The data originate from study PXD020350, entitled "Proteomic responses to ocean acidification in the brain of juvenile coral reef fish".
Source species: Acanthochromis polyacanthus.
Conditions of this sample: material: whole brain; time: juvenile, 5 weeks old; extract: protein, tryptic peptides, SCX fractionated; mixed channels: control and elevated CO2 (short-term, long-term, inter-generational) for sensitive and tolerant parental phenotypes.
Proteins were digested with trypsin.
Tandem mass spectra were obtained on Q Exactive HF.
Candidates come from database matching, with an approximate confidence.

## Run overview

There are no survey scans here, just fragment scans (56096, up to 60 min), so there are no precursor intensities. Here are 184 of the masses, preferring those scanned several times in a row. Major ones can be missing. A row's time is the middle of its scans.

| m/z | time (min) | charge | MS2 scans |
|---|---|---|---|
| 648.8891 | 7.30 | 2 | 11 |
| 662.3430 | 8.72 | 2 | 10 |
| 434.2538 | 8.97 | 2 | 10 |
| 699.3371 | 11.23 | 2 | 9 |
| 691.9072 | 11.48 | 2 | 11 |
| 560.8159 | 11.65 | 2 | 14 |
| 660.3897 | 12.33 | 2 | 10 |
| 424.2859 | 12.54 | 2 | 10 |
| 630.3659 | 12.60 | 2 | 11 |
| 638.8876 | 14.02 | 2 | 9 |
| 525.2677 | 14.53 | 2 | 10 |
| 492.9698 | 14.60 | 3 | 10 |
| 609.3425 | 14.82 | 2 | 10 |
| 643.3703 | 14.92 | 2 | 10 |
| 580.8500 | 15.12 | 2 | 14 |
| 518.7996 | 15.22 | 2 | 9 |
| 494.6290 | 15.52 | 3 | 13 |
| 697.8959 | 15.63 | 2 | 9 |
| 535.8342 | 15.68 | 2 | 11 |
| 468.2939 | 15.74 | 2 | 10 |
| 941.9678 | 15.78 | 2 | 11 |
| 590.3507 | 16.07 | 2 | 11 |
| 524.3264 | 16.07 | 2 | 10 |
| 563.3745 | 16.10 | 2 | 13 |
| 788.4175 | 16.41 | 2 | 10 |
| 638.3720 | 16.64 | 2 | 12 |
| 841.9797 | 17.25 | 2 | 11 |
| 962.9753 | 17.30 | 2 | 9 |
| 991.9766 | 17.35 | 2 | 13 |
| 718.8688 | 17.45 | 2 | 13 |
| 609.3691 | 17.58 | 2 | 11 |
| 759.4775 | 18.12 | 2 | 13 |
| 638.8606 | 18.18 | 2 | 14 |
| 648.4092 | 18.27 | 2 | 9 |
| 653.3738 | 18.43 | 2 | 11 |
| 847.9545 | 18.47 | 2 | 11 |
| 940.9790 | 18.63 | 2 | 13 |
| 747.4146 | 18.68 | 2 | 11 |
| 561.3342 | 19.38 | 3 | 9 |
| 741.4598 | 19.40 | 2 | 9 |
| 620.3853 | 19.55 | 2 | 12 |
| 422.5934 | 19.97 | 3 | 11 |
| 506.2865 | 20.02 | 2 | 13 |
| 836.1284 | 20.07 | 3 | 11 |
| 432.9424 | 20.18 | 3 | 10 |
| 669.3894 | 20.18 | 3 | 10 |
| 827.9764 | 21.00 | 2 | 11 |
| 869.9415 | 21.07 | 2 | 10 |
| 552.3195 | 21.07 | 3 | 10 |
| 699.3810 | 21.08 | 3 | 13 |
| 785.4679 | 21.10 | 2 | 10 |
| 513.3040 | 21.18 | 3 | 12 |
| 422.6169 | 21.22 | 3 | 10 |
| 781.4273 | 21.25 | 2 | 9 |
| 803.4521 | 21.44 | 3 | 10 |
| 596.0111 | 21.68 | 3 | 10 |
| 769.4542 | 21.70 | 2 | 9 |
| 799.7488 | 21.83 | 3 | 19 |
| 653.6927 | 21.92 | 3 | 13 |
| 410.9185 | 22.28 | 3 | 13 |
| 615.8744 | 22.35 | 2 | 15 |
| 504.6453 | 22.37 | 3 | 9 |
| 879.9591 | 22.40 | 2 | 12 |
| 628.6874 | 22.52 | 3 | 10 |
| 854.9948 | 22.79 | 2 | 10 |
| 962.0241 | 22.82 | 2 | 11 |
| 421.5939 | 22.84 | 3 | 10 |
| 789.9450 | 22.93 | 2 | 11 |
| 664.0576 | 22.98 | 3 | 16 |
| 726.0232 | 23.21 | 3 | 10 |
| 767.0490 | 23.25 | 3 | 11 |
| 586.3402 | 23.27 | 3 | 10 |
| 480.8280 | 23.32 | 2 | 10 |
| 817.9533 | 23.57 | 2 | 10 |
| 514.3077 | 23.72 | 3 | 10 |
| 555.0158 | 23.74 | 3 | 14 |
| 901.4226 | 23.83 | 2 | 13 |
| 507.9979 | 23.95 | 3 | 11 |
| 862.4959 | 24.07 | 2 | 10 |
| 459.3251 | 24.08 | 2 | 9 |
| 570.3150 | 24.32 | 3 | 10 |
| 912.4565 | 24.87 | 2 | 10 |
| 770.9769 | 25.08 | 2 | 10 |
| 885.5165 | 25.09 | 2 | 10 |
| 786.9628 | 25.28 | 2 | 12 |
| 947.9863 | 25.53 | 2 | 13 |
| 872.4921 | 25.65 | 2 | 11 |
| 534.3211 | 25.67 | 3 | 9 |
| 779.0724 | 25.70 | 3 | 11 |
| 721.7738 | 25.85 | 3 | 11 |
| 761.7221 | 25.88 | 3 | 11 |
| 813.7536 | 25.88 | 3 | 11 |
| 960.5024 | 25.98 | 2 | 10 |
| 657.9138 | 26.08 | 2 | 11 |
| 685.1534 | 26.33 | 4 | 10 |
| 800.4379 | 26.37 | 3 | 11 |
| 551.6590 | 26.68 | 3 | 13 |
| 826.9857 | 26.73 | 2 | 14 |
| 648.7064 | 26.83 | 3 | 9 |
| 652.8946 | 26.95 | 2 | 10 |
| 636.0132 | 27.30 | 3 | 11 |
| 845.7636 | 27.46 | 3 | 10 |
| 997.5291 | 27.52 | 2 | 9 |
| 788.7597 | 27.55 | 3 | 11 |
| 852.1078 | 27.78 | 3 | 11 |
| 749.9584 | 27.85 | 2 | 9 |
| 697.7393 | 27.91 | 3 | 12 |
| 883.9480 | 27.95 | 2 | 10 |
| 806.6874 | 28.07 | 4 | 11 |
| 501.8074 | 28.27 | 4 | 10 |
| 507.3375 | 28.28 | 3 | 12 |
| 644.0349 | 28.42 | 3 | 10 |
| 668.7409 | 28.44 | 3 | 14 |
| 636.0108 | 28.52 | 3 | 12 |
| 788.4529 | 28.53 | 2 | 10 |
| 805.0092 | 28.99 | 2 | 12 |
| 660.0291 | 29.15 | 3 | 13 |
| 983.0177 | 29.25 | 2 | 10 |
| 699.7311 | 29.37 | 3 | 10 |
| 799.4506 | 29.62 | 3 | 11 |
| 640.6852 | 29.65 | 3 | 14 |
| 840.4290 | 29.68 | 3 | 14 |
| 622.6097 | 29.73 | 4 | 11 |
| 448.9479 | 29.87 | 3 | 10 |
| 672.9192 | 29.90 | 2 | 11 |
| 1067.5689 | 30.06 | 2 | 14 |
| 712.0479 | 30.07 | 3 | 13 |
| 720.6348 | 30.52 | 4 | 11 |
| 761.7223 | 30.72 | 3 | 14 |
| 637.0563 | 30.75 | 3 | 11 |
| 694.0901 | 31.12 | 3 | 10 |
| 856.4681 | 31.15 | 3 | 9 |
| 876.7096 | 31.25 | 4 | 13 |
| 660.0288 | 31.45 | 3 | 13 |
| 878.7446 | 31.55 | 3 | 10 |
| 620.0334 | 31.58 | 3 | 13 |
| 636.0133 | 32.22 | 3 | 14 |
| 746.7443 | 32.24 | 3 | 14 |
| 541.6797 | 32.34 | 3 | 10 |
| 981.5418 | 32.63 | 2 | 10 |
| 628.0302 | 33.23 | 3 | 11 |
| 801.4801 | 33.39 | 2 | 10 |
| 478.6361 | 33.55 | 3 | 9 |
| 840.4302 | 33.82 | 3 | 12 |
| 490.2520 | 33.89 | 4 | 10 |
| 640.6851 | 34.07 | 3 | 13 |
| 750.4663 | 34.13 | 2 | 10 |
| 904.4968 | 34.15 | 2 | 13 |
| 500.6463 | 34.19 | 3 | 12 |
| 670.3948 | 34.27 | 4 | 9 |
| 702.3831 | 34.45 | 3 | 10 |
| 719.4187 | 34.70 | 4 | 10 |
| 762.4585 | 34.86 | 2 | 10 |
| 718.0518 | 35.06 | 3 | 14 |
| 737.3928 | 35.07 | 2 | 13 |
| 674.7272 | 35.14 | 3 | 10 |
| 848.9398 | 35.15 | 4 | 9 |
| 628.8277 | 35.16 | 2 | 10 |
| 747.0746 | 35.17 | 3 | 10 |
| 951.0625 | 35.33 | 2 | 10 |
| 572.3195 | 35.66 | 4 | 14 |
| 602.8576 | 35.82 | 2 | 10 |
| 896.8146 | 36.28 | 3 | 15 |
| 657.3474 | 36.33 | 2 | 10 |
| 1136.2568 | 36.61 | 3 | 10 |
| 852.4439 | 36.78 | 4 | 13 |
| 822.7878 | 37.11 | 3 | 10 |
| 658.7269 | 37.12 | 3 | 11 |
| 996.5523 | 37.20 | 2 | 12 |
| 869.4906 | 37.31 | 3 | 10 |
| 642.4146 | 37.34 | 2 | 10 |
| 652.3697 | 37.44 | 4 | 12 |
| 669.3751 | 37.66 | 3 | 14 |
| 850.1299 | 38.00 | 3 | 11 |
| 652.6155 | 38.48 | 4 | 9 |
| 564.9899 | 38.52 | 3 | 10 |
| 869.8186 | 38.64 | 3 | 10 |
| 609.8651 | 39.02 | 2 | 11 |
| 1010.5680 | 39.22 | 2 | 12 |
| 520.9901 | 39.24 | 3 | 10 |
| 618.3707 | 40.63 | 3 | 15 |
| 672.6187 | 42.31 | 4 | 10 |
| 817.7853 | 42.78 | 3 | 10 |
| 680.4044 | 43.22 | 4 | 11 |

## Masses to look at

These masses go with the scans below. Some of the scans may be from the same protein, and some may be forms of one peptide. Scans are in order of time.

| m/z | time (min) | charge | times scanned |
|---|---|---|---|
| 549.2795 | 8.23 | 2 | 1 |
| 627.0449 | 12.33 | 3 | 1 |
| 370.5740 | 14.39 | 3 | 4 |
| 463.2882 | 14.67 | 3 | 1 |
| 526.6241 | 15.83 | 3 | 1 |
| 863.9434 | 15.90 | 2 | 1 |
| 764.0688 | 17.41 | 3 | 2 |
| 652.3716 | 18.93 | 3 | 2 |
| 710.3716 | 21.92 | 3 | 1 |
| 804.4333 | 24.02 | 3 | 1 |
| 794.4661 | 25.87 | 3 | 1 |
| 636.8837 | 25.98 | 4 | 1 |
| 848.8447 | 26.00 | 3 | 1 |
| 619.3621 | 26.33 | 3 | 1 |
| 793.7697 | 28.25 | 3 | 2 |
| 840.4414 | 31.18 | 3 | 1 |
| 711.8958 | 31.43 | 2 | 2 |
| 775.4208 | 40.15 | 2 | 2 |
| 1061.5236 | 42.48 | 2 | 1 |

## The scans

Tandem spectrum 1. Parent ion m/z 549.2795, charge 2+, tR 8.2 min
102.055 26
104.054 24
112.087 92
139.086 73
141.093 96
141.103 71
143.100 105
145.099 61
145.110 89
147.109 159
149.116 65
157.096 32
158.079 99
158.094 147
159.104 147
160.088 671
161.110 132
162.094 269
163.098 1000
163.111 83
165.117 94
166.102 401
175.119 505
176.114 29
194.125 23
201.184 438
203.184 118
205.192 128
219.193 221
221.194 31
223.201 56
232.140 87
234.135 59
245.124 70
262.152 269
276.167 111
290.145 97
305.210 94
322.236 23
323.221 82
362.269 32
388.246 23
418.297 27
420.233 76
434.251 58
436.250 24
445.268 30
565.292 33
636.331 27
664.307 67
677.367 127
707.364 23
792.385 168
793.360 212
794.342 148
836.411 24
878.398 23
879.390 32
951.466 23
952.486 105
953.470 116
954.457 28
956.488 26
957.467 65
Rank 1: [+304.2054]-EMAAESR (0.99)
Source protein: EMAP like 2 (A0A3Q1G091)
Annotated peaks:
102.055	Imm-E
104.054	Imm-M
112.087	Imm-R-17
158.094	y1-17
175.119	y1
245.124	y2-17
262.152	y2
305.210	cleaved tag
434.251	b1
565.292	b2
636.331	b3
664.307	y6
707.364	b4
836.411	b5

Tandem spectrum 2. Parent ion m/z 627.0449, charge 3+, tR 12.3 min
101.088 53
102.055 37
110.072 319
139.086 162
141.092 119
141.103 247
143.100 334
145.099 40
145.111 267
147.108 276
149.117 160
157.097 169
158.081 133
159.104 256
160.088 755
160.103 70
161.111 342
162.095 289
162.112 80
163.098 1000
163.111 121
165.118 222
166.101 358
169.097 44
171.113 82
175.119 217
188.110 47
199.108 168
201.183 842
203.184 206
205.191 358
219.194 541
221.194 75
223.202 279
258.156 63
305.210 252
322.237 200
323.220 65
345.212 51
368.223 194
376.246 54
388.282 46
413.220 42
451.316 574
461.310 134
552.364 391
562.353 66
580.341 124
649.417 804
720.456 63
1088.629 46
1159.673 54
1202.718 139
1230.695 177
Rank 1: [+304.2054]-RPLATTGSAAPTK[+304.2054] (0.99)
Source protein: EMAP like 2 (A0A3Q1G091)
Annotated peaks:
305.210	cleaved tag
451.316	y1
461.310	b1
552.364	y2
580.341	b9^2
649.417	y3
720.456	y4
1088.629	b8
1159.673	b9
1202.718	a10
1230.695	b10

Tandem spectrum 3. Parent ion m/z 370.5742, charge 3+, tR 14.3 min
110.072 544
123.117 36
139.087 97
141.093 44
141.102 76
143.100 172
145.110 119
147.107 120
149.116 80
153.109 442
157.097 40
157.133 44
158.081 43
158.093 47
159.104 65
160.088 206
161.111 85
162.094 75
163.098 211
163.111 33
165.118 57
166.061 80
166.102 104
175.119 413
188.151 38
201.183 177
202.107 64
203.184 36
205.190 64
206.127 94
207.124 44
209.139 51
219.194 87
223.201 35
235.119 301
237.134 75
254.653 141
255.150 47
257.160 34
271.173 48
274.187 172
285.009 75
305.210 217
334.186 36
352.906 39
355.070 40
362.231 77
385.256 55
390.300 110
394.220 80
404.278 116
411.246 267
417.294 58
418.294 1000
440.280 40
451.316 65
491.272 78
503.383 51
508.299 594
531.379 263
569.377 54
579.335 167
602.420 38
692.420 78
Rank 1: [+304.2054]-LLAPHVR (0.99)
Source protein: EMAP like 2 (A0A3Q1G091)
Annotated peaks:
110.072	Imm-H
158.093	y1-17
175.119	y1
206.127	y3^2
207.124	int. PH-28
209.139	int. HV-28
235.119	int. PH
237.134	int. HV
254.653	y4^2
257.160	y2-17
274.187	y2
305.210	cleaved tag
334.186	int. PHV
390.300	a1
394.220	y3-17
411.246	y3
418.294	b1
491.272	y4-17
503.383	a2
508.299	y4
531.379	b2
579.335	y5
602.420	b3
692.420	y6

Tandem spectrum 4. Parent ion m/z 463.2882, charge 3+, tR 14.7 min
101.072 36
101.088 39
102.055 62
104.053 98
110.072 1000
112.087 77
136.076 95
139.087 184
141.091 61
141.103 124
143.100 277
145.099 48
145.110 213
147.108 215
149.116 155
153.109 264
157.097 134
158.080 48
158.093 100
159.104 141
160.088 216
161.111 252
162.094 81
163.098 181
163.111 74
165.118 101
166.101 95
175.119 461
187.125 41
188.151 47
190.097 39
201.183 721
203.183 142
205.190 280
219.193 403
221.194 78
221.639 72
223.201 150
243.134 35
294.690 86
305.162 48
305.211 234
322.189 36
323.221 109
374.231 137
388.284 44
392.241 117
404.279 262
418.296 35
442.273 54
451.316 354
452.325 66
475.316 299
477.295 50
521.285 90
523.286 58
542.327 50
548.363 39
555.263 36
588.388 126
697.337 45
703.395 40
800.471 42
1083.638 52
Rank 1: [+304.2054]-VALPDHK[+304.2054] (0.99)
Source protein: EMAP like 2 (A0A3Q1G091)
Annotated peaks:
110.072	Imm-H
294.690	y2^2
305.211	cleaved tag
404.279	b1
451.316	y1
475.316	b2
703.395	y3
800.471	b5

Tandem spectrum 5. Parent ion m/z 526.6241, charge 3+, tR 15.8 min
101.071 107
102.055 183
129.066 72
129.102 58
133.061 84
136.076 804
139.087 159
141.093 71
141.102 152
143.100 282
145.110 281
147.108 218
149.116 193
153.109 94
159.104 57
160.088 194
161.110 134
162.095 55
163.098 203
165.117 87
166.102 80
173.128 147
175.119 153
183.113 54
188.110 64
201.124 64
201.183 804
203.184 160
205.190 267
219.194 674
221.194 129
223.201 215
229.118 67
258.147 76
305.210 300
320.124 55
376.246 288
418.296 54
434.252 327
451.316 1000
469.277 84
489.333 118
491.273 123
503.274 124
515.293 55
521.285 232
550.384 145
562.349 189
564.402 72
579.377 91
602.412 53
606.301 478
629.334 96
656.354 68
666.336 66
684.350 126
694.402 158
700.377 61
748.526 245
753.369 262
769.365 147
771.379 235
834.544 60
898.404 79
Rank 1: [+304.2054]-ESYSIDQK[+304.2054] (0.99)
Source protein: EMAP like 2 (A0A3Q1G091)
Annotated peaks:
101.071	Imm-Q
102.055	Imm-E
136.076	Imm-Y
305.210	cleaved tag
434.252	b1
451.316	y1
503.274	b2-18
521.285	b2
562.349	y2-17
579.377	y2
656.354	a3
666.336	b3-18
684.350	b3
694.402	y3
753.369	b4-18
771.379	b4

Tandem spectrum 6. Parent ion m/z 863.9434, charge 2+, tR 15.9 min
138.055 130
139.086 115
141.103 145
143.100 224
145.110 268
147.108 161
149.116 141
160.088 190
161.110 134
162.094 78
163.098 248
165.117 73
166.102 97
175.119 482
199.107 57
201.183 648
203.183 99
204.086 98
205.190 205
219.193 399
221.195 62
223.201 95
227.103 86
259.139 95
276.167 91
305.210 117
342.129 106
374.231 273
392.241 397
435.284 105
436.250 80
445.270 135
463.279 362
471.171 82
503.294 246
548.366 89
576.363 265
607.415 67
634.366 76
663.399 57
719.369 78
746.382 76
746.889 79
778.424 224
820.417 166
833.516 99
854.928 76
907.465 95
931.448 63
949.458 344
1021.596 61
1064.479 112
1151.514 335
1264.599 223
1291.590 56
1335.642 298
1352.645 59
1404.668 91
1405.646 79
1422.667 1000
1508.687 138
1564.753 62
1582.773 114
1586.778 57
Rank 1: [+304.2054]-SALSDETSEQVTR (0.99)
Source protein: GA-binding protein alpha chain (A0A3Q1EC57)
Annotated peaks:
175.119	y1
259.139	y2-17
276.167	y2
305.210	cleaved tag
392.241	b1
435.284	a2
445.270	b2-18
463.279	b2
503.294	y4
548.366	a3
576.363	b3
663.399	b4
719.369	y6
778.424	b5
820.417	y7
854.928	prec-18^2
907.465	b6
931.448	y8-18
949.458	y8
1064.479	y9
1151.514	y10
1264.599	y11
1335.642	y12
1352.645	b10

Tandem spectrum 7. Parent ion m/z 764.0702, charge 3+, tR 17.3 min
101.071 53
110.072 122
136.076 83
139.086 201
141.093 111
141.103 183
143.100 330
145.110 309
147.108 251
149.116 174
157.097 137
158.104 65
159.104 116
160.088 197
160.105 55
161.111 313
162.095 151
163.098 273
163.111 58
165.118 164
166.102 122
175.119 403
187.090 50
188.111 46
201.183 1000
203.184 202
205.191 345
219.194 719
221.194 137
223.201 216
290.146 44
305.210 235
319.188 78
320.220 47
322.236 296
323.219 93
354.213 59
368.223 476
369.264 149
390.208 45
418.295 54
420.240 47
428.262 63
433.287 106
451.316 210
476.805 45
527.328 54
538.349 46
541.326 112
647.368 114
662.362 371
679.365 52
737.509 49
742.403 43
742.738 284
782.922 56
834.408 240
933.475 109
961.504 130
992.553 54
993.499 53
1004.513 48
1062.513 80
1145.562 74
Rank 1: [+304.2054]-K[+304.2054]QSEM[+15.9949]EVGDSFGPVR (0.99)
Source protein: EMAP like 2 (A0A3Q1G091)
Annotated peaks:
101.071	Imm-Q
175.119	y1
305.210	cleaved tag
354.213	y3-17
369.264	b1^2
428.262	y4
433.287	b2^2
476.805	b3^2
541.326	b4^2
662.362	y6
679.365	b6^2
737.509	b1
742.738	prec-64^3
834.408	y8
933.475	y9
1062.513	y10
1145.562	y11-64

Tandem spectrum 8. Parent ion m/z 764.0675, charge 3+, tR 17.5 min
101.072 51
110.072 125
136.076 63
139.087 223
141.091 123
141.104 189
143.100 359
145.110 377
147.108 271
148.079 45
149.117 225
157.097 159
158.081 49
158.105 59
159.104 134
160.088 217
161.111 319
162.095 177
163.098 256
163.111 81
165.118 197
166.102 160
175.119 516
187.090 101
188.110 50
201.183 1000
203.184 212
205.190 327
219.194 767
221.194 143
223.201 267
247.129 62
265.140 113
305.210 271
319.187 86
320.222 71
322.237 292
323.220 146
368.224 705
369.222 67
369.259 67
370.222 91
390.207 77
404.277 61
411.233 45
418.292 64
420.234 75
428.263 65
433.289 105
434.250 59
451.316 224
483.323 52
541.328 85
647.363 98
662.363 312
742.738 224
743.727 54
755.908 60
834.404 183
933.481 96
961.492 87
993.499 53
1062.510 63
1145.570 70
The same precursor as scan 7 and at about the same time. The peaks in common include scan 7's b2^2, b4^2, y1, y4, y6, y8, y9 and y10.
Rank 1: [+304.2054]-K[+304.2054]QSEM[+15.9949]EVGDSFGPVR (0.90)
Source protein: EMAP like 2 (A0A3Q1G091)
Annotated peaks:
101.072	Imm-Q
175.119	y1
305.210	cleaved tag
369.259	b1^2
411.233	y4-17
428.263	y4
433.289	b2^2
541.328	b4^2
662.363	y6
742.738	prec-64^3
834.404	y8
933.481	y9
1062.510	y10

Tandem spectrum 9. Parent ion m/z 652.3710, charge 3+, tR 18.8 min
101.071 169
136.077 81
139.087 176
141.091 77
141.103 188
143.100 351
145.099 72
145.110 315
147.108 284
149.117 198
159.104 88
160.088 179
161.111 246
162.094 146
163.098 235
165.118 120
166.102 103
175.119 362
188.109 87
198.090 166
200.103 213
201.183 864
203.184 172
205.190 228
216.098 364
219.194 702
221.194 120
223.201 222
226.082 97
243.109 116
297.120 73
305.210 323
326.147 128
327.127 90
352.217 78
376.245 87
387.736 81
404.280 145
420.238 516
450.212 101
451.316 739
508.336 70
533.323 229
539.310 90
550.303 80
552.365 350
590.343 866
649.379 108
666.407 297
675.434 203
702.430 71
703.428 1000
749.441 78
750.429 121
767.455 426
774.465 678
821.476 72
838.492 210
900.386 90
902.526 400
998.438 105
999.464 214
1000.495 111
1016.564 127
Rank 1: [+304.2054]-DLGLAQNTATNTK[+304.2054] (0.99)
Source protein: 3-hydroxyisobutyrate dehydrogenase (A0A3Q1HSC3)
Annotated peaks:
101.071	Imm-Q
200.103	int. AQ
216.098	int. NT
243.109	int. QN
305.210	cleaved tag
420.238	b1
451.316	y1
533.323	b2
552.365	y2
590.343	b3
649.379	y3-17
666.407	y3
675.434	a4
703.428	b4
749.441	y4-18
750.429	y4-17
767.455	y4
774.465	b5
838.492	y5
902.526	b6
1016.564	b7

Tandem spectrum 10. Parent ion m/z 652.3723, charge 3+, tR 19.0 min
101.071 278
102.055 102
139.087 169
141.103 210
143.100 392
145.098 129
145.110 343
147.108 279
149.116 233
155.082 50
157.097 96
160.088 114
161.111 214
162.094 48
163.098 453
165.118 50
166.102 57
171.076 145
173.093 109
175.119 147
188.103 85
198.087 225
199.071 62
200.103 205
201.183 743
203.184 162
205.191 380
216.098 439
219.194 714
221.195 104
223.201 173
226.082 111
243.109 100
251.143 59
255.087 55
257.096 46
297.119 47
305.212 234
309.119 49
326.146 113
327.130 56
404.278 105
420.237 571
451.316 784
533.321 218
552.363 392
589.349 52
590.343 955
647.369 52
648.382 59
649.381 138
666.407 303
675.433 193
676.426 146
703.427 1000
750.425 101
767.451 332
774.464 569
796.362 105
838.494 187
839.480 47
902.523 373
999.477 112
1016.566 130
Same precursor as scan 9 and at about the same time. Shared peaks include that scan's b5, b6, b7, y1, y2, y3, y4 and y5.
Rank 1: [+304.2054]-DLGLAQNTATNTK[+304.2054] (0.99)
Source protein: 3-hydroxyisobutyrate dehydrogenase (A0A3Q1HSC3)
Annotated peaks:
101.071	Imm-Q
145.098	int. TA-28
155.082	int. TA-18
173.093	int. TA
188.103	int. NT-28
198.087	int. NT-18
200.103	int. AQ
216.098	int. NT
243.109	int. QN
305.212	cleaved tag
420.237	b1
451.316	y1
533.321	b2
552.363	y2
590.343	b3
649.381	y3-17
666.407	y3
675.433	a4
703.427	b4
750.425	y4-17
767.451	y4
774.464	b5
838.494	y5
902.523	b6
1016.566	b7

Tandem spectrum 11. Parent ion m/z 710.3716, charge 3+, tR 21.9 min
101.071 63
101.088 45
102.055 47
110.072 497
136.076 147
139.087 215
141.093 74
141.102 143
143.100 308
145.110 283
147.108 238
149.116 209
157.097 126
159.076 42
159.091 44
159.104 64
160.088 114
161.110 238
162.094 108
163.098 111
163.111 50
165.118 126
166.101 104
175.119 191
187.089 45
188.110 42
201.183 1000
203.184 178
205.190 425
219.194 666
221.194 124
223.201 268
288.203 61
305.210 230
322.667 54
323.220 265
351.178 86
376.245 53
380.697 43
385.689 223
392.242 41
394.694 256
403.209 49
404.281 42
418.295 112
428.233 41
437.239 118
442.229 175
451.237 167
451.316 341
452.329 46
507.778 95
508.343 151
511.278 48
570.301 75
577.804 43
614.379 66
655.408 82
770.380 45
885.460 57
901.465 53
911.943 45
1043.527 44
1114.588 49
Rank 1: [+304.2054]-SHDGSLLASADDFGK[+304.2054] via the M+1 peak (0.99)
Source protein: EMAP like 2 (A0A3Q1G091)
Annotated peaks:
110.072	Imm-H
305.210	cleaved tag
322.667	b3^2
351.178	b4^2
385.689	b5-18^2
392.242	b1
394.694	b5^2
442.229	b6-18^2
451.237	b6^2
451.316	y1
507.778	b7^2
508.343	y2
577.804	b9-18^2
655.408	y3
770.380	b5-18
885.460	y5
901.465	b6
1043.527	y7

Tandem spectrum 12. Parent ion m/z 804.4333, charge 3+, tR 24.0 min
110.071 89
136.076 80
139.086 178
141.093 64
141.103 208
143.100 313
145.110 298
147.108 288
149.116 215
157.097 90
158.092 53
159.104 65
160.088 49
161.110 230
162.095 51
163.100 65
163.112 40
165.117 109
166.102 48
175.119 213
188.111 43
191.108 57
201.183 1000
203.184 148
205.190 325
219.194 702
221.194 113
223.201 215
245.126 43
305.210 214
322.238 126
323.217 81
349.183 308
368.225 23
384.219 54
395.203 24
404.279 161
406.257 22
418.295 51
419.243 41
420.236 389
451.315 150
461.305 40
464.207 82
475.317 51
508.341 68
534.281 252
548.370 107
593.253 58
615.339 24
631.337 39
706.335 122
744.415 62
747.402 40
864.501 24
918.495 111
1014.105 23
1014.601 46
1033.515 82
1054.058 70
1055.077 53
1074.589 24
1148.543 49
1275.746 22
Rank 1: [+304.2054]-DNPLSK[+304.2054]DDLVLEDSSR (0.99)
Source protein: Calcium-transporting ATPase (A0A3Q1H760)
Annotated peaks:
158.092	y1-17
175.119	y1
245.126	y2-17
305.210	cleaved tag
349.183	y3
420.236	b1
464.207	y4
534.281	b2
593.253	y5
631.337	b3
706.335	y6
744.415	b4
747.402	b8^2
918.495	y8
1033.515	y9
1148.543	y10

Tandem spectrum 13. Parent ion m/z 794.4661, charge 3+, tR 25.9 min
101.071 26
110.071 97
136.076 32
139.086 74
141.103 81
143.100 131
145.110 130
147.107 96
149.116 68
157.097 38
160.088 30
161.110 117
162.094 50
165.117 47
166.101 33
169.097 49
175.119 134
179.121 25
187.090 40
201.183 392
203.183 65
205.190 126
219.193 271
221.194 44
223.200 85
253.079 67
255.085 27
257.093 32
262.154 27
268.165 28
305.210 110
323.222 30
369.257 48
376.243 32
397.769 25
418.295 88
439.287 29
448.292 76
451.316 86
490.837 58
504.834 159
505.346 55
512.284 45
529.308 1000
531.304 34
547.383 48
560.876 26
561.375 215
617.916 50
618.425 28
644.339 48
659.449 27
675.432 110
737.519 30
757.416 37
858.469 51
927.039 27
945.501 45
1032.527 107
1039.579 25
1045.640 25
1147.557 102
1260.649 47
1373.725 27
Rank 1: [+304.2054]-K[+304.2054]GTLLIDSSTIDPAVSR (0.99)
Source protein: a variant or close relative of 3-hydroxyisobutyrate dehydrogenase (A0A3Q1HSC3)
Annotated peaks:
141.103	int. PA-28
169.097	int. PA
175.119	y1
262.154	y2
268.165	int. PAV
305.210	cleaved tag
369.257	b1^2
397.769	b2^2
439.287	b3-18^2
448.292	b3^2
504.834	b4^2
512.284	y5-17
529.308	y5
561.375	b5^2
617.916	b6^2
644.339	y6
675.432	b7^2
737.519	b1
757.416	y7
858.469	y8
927.039	b12^2
945.501	y9
1032.527	y10
1147.557	y11
1260.649	y12
1373.725	y13

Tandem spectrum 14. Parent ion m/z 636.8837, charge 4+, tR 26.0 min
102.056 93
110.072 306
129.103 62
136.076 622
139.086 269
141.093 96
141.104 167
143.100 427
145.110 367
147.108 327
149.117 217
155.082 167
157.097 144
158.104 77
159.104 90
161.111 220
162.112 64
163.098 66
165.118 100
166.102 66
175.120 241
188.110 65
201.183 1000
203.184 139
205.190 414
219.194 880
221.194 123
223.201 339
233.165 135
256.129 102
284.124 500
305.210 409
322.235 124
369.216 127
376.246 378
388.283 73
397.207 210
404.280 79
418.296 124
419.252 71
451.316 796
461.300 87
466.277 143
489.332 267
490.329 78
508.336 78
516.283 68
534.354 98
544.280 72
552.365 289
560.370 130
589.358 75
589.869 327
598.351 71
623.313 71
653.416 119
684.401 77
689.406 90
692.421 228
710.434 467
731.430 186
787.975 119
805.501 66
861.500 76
Rank 1: [+304.2054]-ALAEGK[+304.2054]PGELFIGTTK[+304.2054] (0.99)
Source protein: EMAP like 2 (A0A3Q1G091)
Annotated peaks:
102.056	Imm-E
284.124	int. PGE
305.210	cleaved tag
376.246	b1
397.207	int. PGEL
451.316	y1
489.332	b2
534.354	y2-18
552.365	y2
560.370	b3
589.869	b6^2
598.351	y8-17^2
653.416	y3
689.406	b4
692.421	y4-18
710.434	y4
731.430	b9^2
787.975	b10^2
805.501	y5-18
861.500	b11^2

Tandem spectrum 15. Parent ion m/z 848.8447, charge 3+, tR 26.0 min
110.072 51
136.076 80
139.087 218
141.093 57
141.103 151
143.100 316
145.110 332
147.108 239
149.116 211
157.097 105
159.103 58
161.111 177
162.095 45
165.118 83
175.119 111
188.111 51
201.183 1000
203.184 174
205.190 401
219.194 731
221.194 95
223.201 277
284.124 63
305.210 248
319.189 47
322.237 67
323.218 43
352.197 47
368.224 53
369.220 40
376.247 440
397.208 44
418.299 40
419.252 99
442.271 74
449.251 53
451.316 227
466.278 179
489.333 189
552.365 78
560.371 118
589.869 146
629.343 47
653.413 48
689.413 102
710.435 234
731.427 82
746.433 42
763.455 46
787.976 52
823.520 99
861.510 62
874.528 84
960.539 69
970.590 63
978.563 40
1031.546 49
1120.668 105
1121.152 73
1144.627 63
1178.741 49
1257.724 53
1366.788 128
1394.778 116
Same neutral mass as scan 14, at another charge and at about the same time. Shared peaks include that scan's b6^2, b9^2, b10^2, b11^2, y1, y2, y3 and y4.
Rank 1: [+304.2054]-ALAEGK[+304.2054]PGELFIGTTK[+304.2054] (0.99)
Source protein: EMAP like 2 (A0A3Q1G091)
Annotated peaks:
284.124	int. PGE
305.210	cleaved tag
376.247	b1
397.208	int. PGEL
451.316	y1
489.333	b2
552.365	y2
560.371	b3
589.869	b6^2
653.413	y3
689.413	b4
710.435	y4
731.427	b9^2
746.433	b5
787.976	b10^2
823.520	y5
861.510	b11^2
970.590	y6
1178.741	b6
1366.788	y10

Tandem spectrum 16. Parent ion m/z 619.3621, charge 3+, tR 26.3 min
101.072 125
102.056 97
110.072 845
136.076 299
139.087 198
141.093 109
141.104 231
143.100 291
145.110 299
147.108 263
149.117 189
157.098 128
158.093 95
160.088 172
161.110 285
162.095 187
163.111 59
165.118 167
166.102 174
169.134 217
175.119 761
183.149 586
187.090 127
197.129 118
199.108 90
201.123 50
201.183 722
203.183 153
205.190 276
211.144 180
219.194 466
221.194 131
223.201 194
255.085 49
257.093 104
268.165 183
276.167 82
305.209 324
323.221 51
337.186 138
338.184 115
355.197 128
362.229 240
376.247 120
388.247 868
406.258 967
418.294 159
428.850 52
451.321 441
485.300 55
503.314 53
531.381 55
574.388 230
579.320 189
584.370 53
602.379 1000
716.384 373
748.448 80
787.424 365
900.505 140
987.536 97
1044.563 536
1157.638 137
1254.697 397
Rank 1: [+304.2054]-TPVPLGSLAHQIYR (0.99)
Source protein: 3-hydroxyisobutyrate dehydrogenase (A0A3Q1HSC3)
Annotated peaks:
101.072	Imm-Q
110.072	Imm-H
136.076	Imm-Y
158.093	y1-17
169.134	int. PV-28
175.119	y1
183.149	int. PL-28
197.129	int. PV
201.123	int. SL
211.144	int. PL
268.165	int. PLG
338.184	y2
355.197	int. PLGS
406.258	b1
485.300	b2-18
503.314	b2
574.388	a3
579.320	y4
584.370	b3-18
602.379	b3
716.384	y5
787.424	y6
900.505	y7
987.536	y8
1044.563	y9
1157.638	y10
1254.697	y11

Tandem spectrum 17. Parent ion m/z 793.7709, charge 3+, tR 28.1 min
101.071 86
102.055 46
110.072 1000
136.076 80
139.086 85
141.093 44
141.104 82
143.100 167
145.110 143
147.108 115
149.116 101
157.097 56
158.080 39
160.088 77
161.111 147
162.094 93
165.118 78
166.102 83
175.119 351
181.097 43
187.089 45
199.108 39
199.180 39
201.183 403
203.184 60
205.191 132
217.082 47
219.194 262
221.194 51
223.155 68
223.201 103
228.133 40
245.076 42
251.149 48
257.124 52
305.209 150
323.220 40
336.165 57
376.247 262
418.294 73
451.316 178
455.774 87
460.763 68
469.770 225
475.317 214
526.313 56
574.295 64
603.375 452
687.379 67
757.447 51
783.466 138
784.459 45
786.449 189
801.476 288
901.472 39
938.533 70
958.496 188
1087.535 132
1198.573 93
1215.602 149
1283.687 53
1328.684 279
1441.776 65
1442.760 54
Rank 1: [+304.2054]-AVQPTHILQEGDVINLGDR (0.99)
Source protein: Metallo-beta-lactamase domain containing 2 (A0A3Q1FQU5)
Annotated peaks:
101.071	Imm-Q
102.055	Imm-E
110.072	Imm-H
175.119	y1
181.097	int. PT-18
199.108	int. PT
223.155	int. HI-28
228.133	int. VQ
251.149	int. HI
336.165	int. PTH
376.247	b1
460.763	b6-18^2
469.770	b6^2
475.317	b2
526.313	b7^2
574.295	y5
603.375	b3
687.379	y6
783.466	b5-18
784.459	b5-17
786.449	y7
801.476	b5
901.472	y8
938.533	b6
958.496	y9
1087.535	y10
1198.573	y11-17
1215.602	y11
1328.684	y12
1441.776	y13

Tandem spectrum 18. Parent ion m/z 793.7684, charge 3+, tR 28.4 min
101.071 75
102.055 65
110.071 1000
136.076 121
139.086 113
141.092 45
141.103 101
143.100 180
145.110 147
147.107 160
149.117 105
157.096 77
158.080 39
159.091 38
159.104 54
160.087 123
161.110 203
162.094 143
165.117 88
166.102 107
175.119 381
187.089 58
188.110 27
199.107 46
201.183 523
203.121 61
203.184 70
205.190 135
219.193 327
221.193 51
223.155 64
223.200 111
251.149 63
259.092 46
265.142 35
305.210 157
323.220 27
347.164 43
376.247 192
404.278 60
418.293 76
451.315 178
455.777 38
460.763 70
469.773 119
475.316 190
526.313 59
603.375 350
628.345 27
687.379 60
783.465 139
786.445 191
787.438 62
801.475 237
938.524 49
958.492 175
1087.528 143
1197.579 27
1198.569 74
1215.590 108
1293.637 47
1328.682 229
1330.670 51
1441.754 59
The same precursor as scan 17 and at about the same time. Recurring here: that scan's y1, y6, y7, y9, y10, y11, y12 and y13.
Rank 1: [+304.2054]-AVQPTHILQEGDVINLGDR (0.99)
Source protein: Metallo-beta-lactamase domain containing 2 (A0A3Q1FQU5)
Annotated peaks:
101.071	Imm-Q
102.055	Imm-E
110.071	Imm-H
175.119	y1
199.107	int. PT
223.155	int. HI-28
251.149	int. HI
305.210	cleaved tag
347.164	y3
376.247	b1
460.763	b6-18^2
469.773	b6^2
475.316	b2
526.313	b7^2
603.375	b3
687.379	y6
783.465	b5-18
786.445	y7
801.475	b5
938.524	b6
958.492	y9
1087.528	y10
1197.579	y11-18
1198.569	y11-17
1215.590	y11
1328.682	y12
1441.754	y13

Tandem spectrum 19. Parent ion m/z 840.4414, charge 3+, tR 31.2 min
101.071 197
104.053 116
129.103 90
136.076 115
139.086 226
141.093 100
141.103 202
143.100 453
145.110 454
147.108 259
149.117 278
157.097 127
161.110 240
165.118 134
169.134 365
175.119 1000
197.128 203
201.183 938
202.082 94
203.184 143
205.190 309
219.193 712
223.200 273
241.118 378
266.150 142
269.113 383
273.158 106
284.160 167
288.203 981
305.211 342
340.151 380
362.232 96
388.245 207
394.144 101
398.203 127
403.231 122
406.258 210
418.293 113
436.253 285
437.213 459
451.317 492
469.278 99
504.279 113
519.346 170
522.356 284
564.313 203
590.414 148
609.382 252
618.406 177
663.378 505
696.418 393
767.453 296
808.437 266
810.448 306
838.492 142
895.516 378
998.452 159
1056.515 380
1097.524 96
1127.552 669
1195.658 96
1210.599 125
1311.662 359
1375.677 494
Rank 1: [+304.2054]-MGAVFMDAPVSGGVGAASSAK[+304.2054] via the M+1 peak (0.99)
Source protein: 3-hydroxyisobutyrate dehydrogenase (A0A3Q1HSC3)
Annotated peaks:
104.053	Imm-M
202.082	int. SGG
266.150	int. PVS-18
284.160	int. PVS
305.211	cleaved tag
394.144	int. FMD
398.203	int. PVSGG
436.253	b1
451.317	y1
522.356	y2
564.313	b3
609.382	y3
663.378	b4
696.418	y4
767.453	y5
810.448	b5
838.492	y6
895.516	y7
1056.515	b7
1127.552	b8
1195.658	y11

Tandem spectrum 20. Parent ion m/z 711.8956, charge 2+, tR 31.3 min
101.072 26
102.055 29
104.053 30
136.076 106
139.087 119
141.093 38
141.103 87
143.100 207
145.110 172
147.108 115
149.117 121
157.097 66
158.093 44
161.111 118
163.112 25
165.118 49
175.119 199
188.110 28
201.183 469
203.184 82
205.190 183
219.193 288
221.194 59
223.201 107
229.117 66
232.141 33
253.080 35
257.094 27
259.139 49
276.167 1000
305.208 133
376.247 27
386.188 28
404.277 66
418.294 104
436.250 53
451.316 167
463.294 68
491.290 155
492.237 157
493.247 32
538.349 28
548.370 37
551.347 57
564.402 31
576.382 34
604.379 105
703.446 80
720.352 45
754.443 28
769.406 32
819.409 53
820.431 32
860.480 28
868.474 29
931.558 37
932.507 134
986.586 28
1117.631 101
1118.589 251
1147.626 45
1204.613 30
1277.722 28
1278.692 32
Rank 1: [+304.2054]-WLVLDTDTR (0.99)
Source protein: EMAP like 2 (A0A3Q1G091)
Annotated peaks:
158.093	y1-17
175.119	y1
259.139	y2-17
276.167	y2
463.294	a1
491.290	b1
492.237	y4
576.382	a2
604.379	b2
703.446	b3
720.352	y6
819.409	y7
931.558	b5
932.507	y8
1147.626	b7

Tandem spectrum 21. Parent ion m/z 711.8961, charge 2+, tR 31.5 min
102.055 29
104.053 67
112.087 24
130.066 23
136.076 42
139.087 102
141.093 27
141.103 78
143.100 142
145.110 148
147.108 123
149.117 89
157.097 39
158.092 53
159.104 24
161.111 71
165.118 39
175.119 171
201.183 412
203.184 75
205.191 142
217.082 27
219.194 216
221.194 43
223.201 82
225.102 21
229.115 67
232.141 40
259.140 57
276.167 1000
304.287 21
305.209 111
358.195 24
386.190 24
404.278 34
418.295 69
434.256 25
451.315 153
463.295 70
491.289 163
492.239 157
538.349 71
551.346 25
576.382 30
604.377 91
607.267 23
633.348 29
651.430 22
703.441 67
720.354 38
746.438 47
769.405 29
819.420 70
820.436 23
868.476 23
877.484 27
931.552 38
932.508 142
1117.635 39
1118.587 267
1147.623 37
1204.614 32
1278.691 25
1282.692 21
Same precursor as scan 20 and at about the same time. Shared peaks include that scan's b5, b7, y1, y2, y4, y6, y7 and y8.
Rank 1: [+304.2054]-WLVLDTDTR (0.99)
Source protein: EMAP like 2 (A0A3Q1G091)
Annotated peaks:
112.087	Imm-R-17
158.092	y1-17
175.119	y1
259.140	y2-17
276.167	y2
463.295	a1
491.289	b1
492.239	y4
576.382	a2
604.377	b2
607.267	y5
703.441	b3
720.354	y6
819.420	y7
931.552	b5
932.508	y8
1147.623	b7

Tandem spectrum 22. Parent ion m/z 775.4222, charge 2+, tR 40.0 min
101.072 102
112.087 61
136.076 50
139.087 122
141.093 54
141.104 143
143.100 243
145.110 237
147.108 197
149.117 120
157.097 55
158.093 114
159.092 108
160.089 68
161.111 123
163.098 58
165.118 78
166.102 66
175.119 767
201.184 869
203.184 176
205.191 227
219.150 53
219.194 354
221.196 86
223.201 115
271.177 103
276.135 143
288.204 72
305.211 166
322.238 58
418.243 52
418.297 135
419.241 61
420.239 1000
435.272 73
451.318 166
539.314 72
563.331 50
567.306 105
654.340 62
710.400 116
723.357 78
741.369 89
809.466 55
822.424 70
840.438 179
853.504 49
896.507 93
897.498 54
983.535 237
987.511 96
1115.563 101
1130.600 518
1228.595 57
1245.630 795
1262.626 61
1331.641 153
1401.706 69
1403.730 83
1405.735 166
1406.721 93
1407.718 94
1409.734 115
Rank 1: [+304.2054]-DFSSVFQFLR (0.99)
Source protein: 3-hydroxyisobutyrate dehydrogenase (A0A3Q1HSC3)
Annotated peaks:
101.072	Imm-Q
112.087	Imm-R-17
158.093	y1-17
175.119	y1
271.177	y2-17
276.135	int. FQ
288.204	y2
305.211	cleaved tag
418.243	y3-17
420.239	b1
435.272	y3
539.314	a2
563.331	y4
567.306	b2
654.340	b3
710.400	y5
723.357	b4-18
741.369	b4
809.466	y6
822.424	b5-18
840.438	b5
896.507	y7
983.535	y8
987.511	b6
1115.563	b7
1130.600	y9
1245.630	b8-17
1262.626	b8

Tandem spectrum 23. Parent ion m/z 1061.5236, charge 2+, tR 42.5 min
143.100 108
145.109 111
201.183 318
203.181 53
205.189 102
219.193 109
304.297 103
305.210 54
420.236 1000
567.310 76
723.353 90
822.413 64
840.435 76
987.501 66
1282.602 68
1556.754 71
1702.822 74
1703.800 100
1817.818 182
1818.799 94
Against scan 22, the neutral mass is about 572.20 Da heavier. Shared peaks include that scan's b1, b2, b5 and b6. Moved by the same mass: scan 22's y5 to 1282.602 (y10 here), y9 to 1702.822 (y14 here).
Rank 1: [+304.2054]-DFSSVFQFLREEEGQ (0.80)
Source protein: 3-hydroxyisobutyrate dehydrogenase (A0A3Q1HSC3), if the peptide is right
Annotated peaks:
305.210	cleaved tag
420.236	b1
567.310	b2
723.353	b4-18
822.413	b11-17^2
840.435	b5
987.501	b6
1282.602	y10
1702.822	y14

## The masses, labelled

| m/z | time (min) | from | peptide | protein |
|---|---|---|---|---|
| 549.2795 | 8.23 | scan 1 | [+304.2054]-EMAAESR | EMAP like 2 (A0A3Q1G091) |
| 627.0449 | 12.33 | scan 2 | [+304.2054]-RPLATTGSAAPTK[+304.2054] | EMAP like 2 (A0A3Q1G091) |
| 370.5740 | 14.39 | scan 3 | [+304.2054]-LLAPHVR | EMAP like 2 (A0A3Q1G091) |
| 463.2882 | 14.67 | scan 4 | [+304.2054]-VALPDHK[+304.2054] | EMAP like 2 (A0A3Q1G091) |
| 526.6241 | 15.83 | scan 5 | [+304.2054]-ESYSIDQK[+304.2054] | EMAP like 2 (A0A3Q1G091) |
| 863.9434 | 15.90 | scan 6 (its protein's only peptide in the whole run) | [+304.2054]-SALSDETSEQVTR | GA-binding protein alpha chain (A0A3Q1EC57) (rests on one peptide) |
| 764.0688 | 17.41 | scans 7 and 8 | [+304.2054]-K[+304.2054]QSEM[+15.9949]EVGDSFGPVR | EMAP like 2 (A0A3Q1G091) |
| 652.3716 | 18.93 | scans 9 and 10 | [+304.2054]-DLGLAQNTATNTK[+304.2054] | 3-hydroxyisobutyrate dehydrogenase (A0A3Q1HSC3) |
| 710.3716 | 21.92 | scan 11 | [+304.2054]-SHDGSLLASADDFGK[+304.2054] via the M+1 peak | EMAP like 2 (A0A3Q1G091) |
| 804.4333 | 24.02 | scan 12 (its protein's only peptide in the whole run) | [+304.2054]-DNPLSK[+304.2054]DDLVLEDSSR | Calcium-transporting ATPase (A0A3Q1H760) (rests on one peptide) |
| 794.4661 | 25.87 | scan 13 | [+304.2054]-K[+304.2054]GTLLIDSSTIDPAVSR | a variant or close relative of 3-hydroxyisobutyrate dehydrogenase (A0A3Q1HSC3) |
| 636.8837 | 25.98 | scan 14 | [+304.2054]-ALAEGK[+304.2054]PGELFIGTTK[+304.2054] | EMAP like 2 (A0A3Q1G091) |
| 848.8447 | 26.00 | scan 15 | [+304.2054]-ALAEGK[+304.2054]PGELFIGTTK[+304.2054] | EMAP like 2 (A0A3Q1G091) |
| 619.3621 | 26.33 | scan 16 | [+304.2054]-TPVPLGSLAHQIYR | 3-hydroxyisobutyrate dehydrogenase (A0A3Q1HSC3) |
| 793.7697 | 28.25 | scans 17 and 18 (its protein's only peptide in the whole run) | [+304.2054]-AVQPTHILQEGDVINLGDR | Metallo-beta-lactamase domain containing 2 (A0A3Q1FQU5) (rests on one peptide) |
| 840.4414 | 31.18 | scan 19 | [+304.2054]-MGAVFMDAPVSGGVGAASSAK[+304.2054] via the M+1 peak | 3-hydroxyisobutyrate dehydrogenase (A0A3Q1HSC3) |
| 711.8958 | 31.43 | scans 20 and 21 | [+304.2054]-WLVLDTDTR | EMAP like 2 (A0A3Q1G091) |
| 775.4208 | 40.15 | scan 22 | [+304.2054]-DFSSVFQFLR | 3-hydroxyisobutyrate dehydrogenase (A0A3Q1HSC3) |
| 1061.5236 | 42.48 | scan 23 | [+304.2054]-DFSSVFQFLREEEGQ (uncertain) | 3-hydroxyisobutyrate dehydrogenase (A0A3Q1HSC3), if the peptide is right |

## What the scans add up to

- Scans 1, 2, 3, 4, 5, 7, 8, 11, 14, 15, 20 and 21: 9 peptides of EMAP like 2 (A0A3Q1G091). These scans cover residues 134-146, 200-206, 253-267, 347-353, 540-570, 655-663 and 795-809 of its 862 residues.
- Scans 9, 10, 13, 16, 19 and 22: 5 peptides of 3-hydroxyisobutyrate dehydrogenase (A0A3Q1HSC3) or of its close relatives. Scan 23 may belong here too.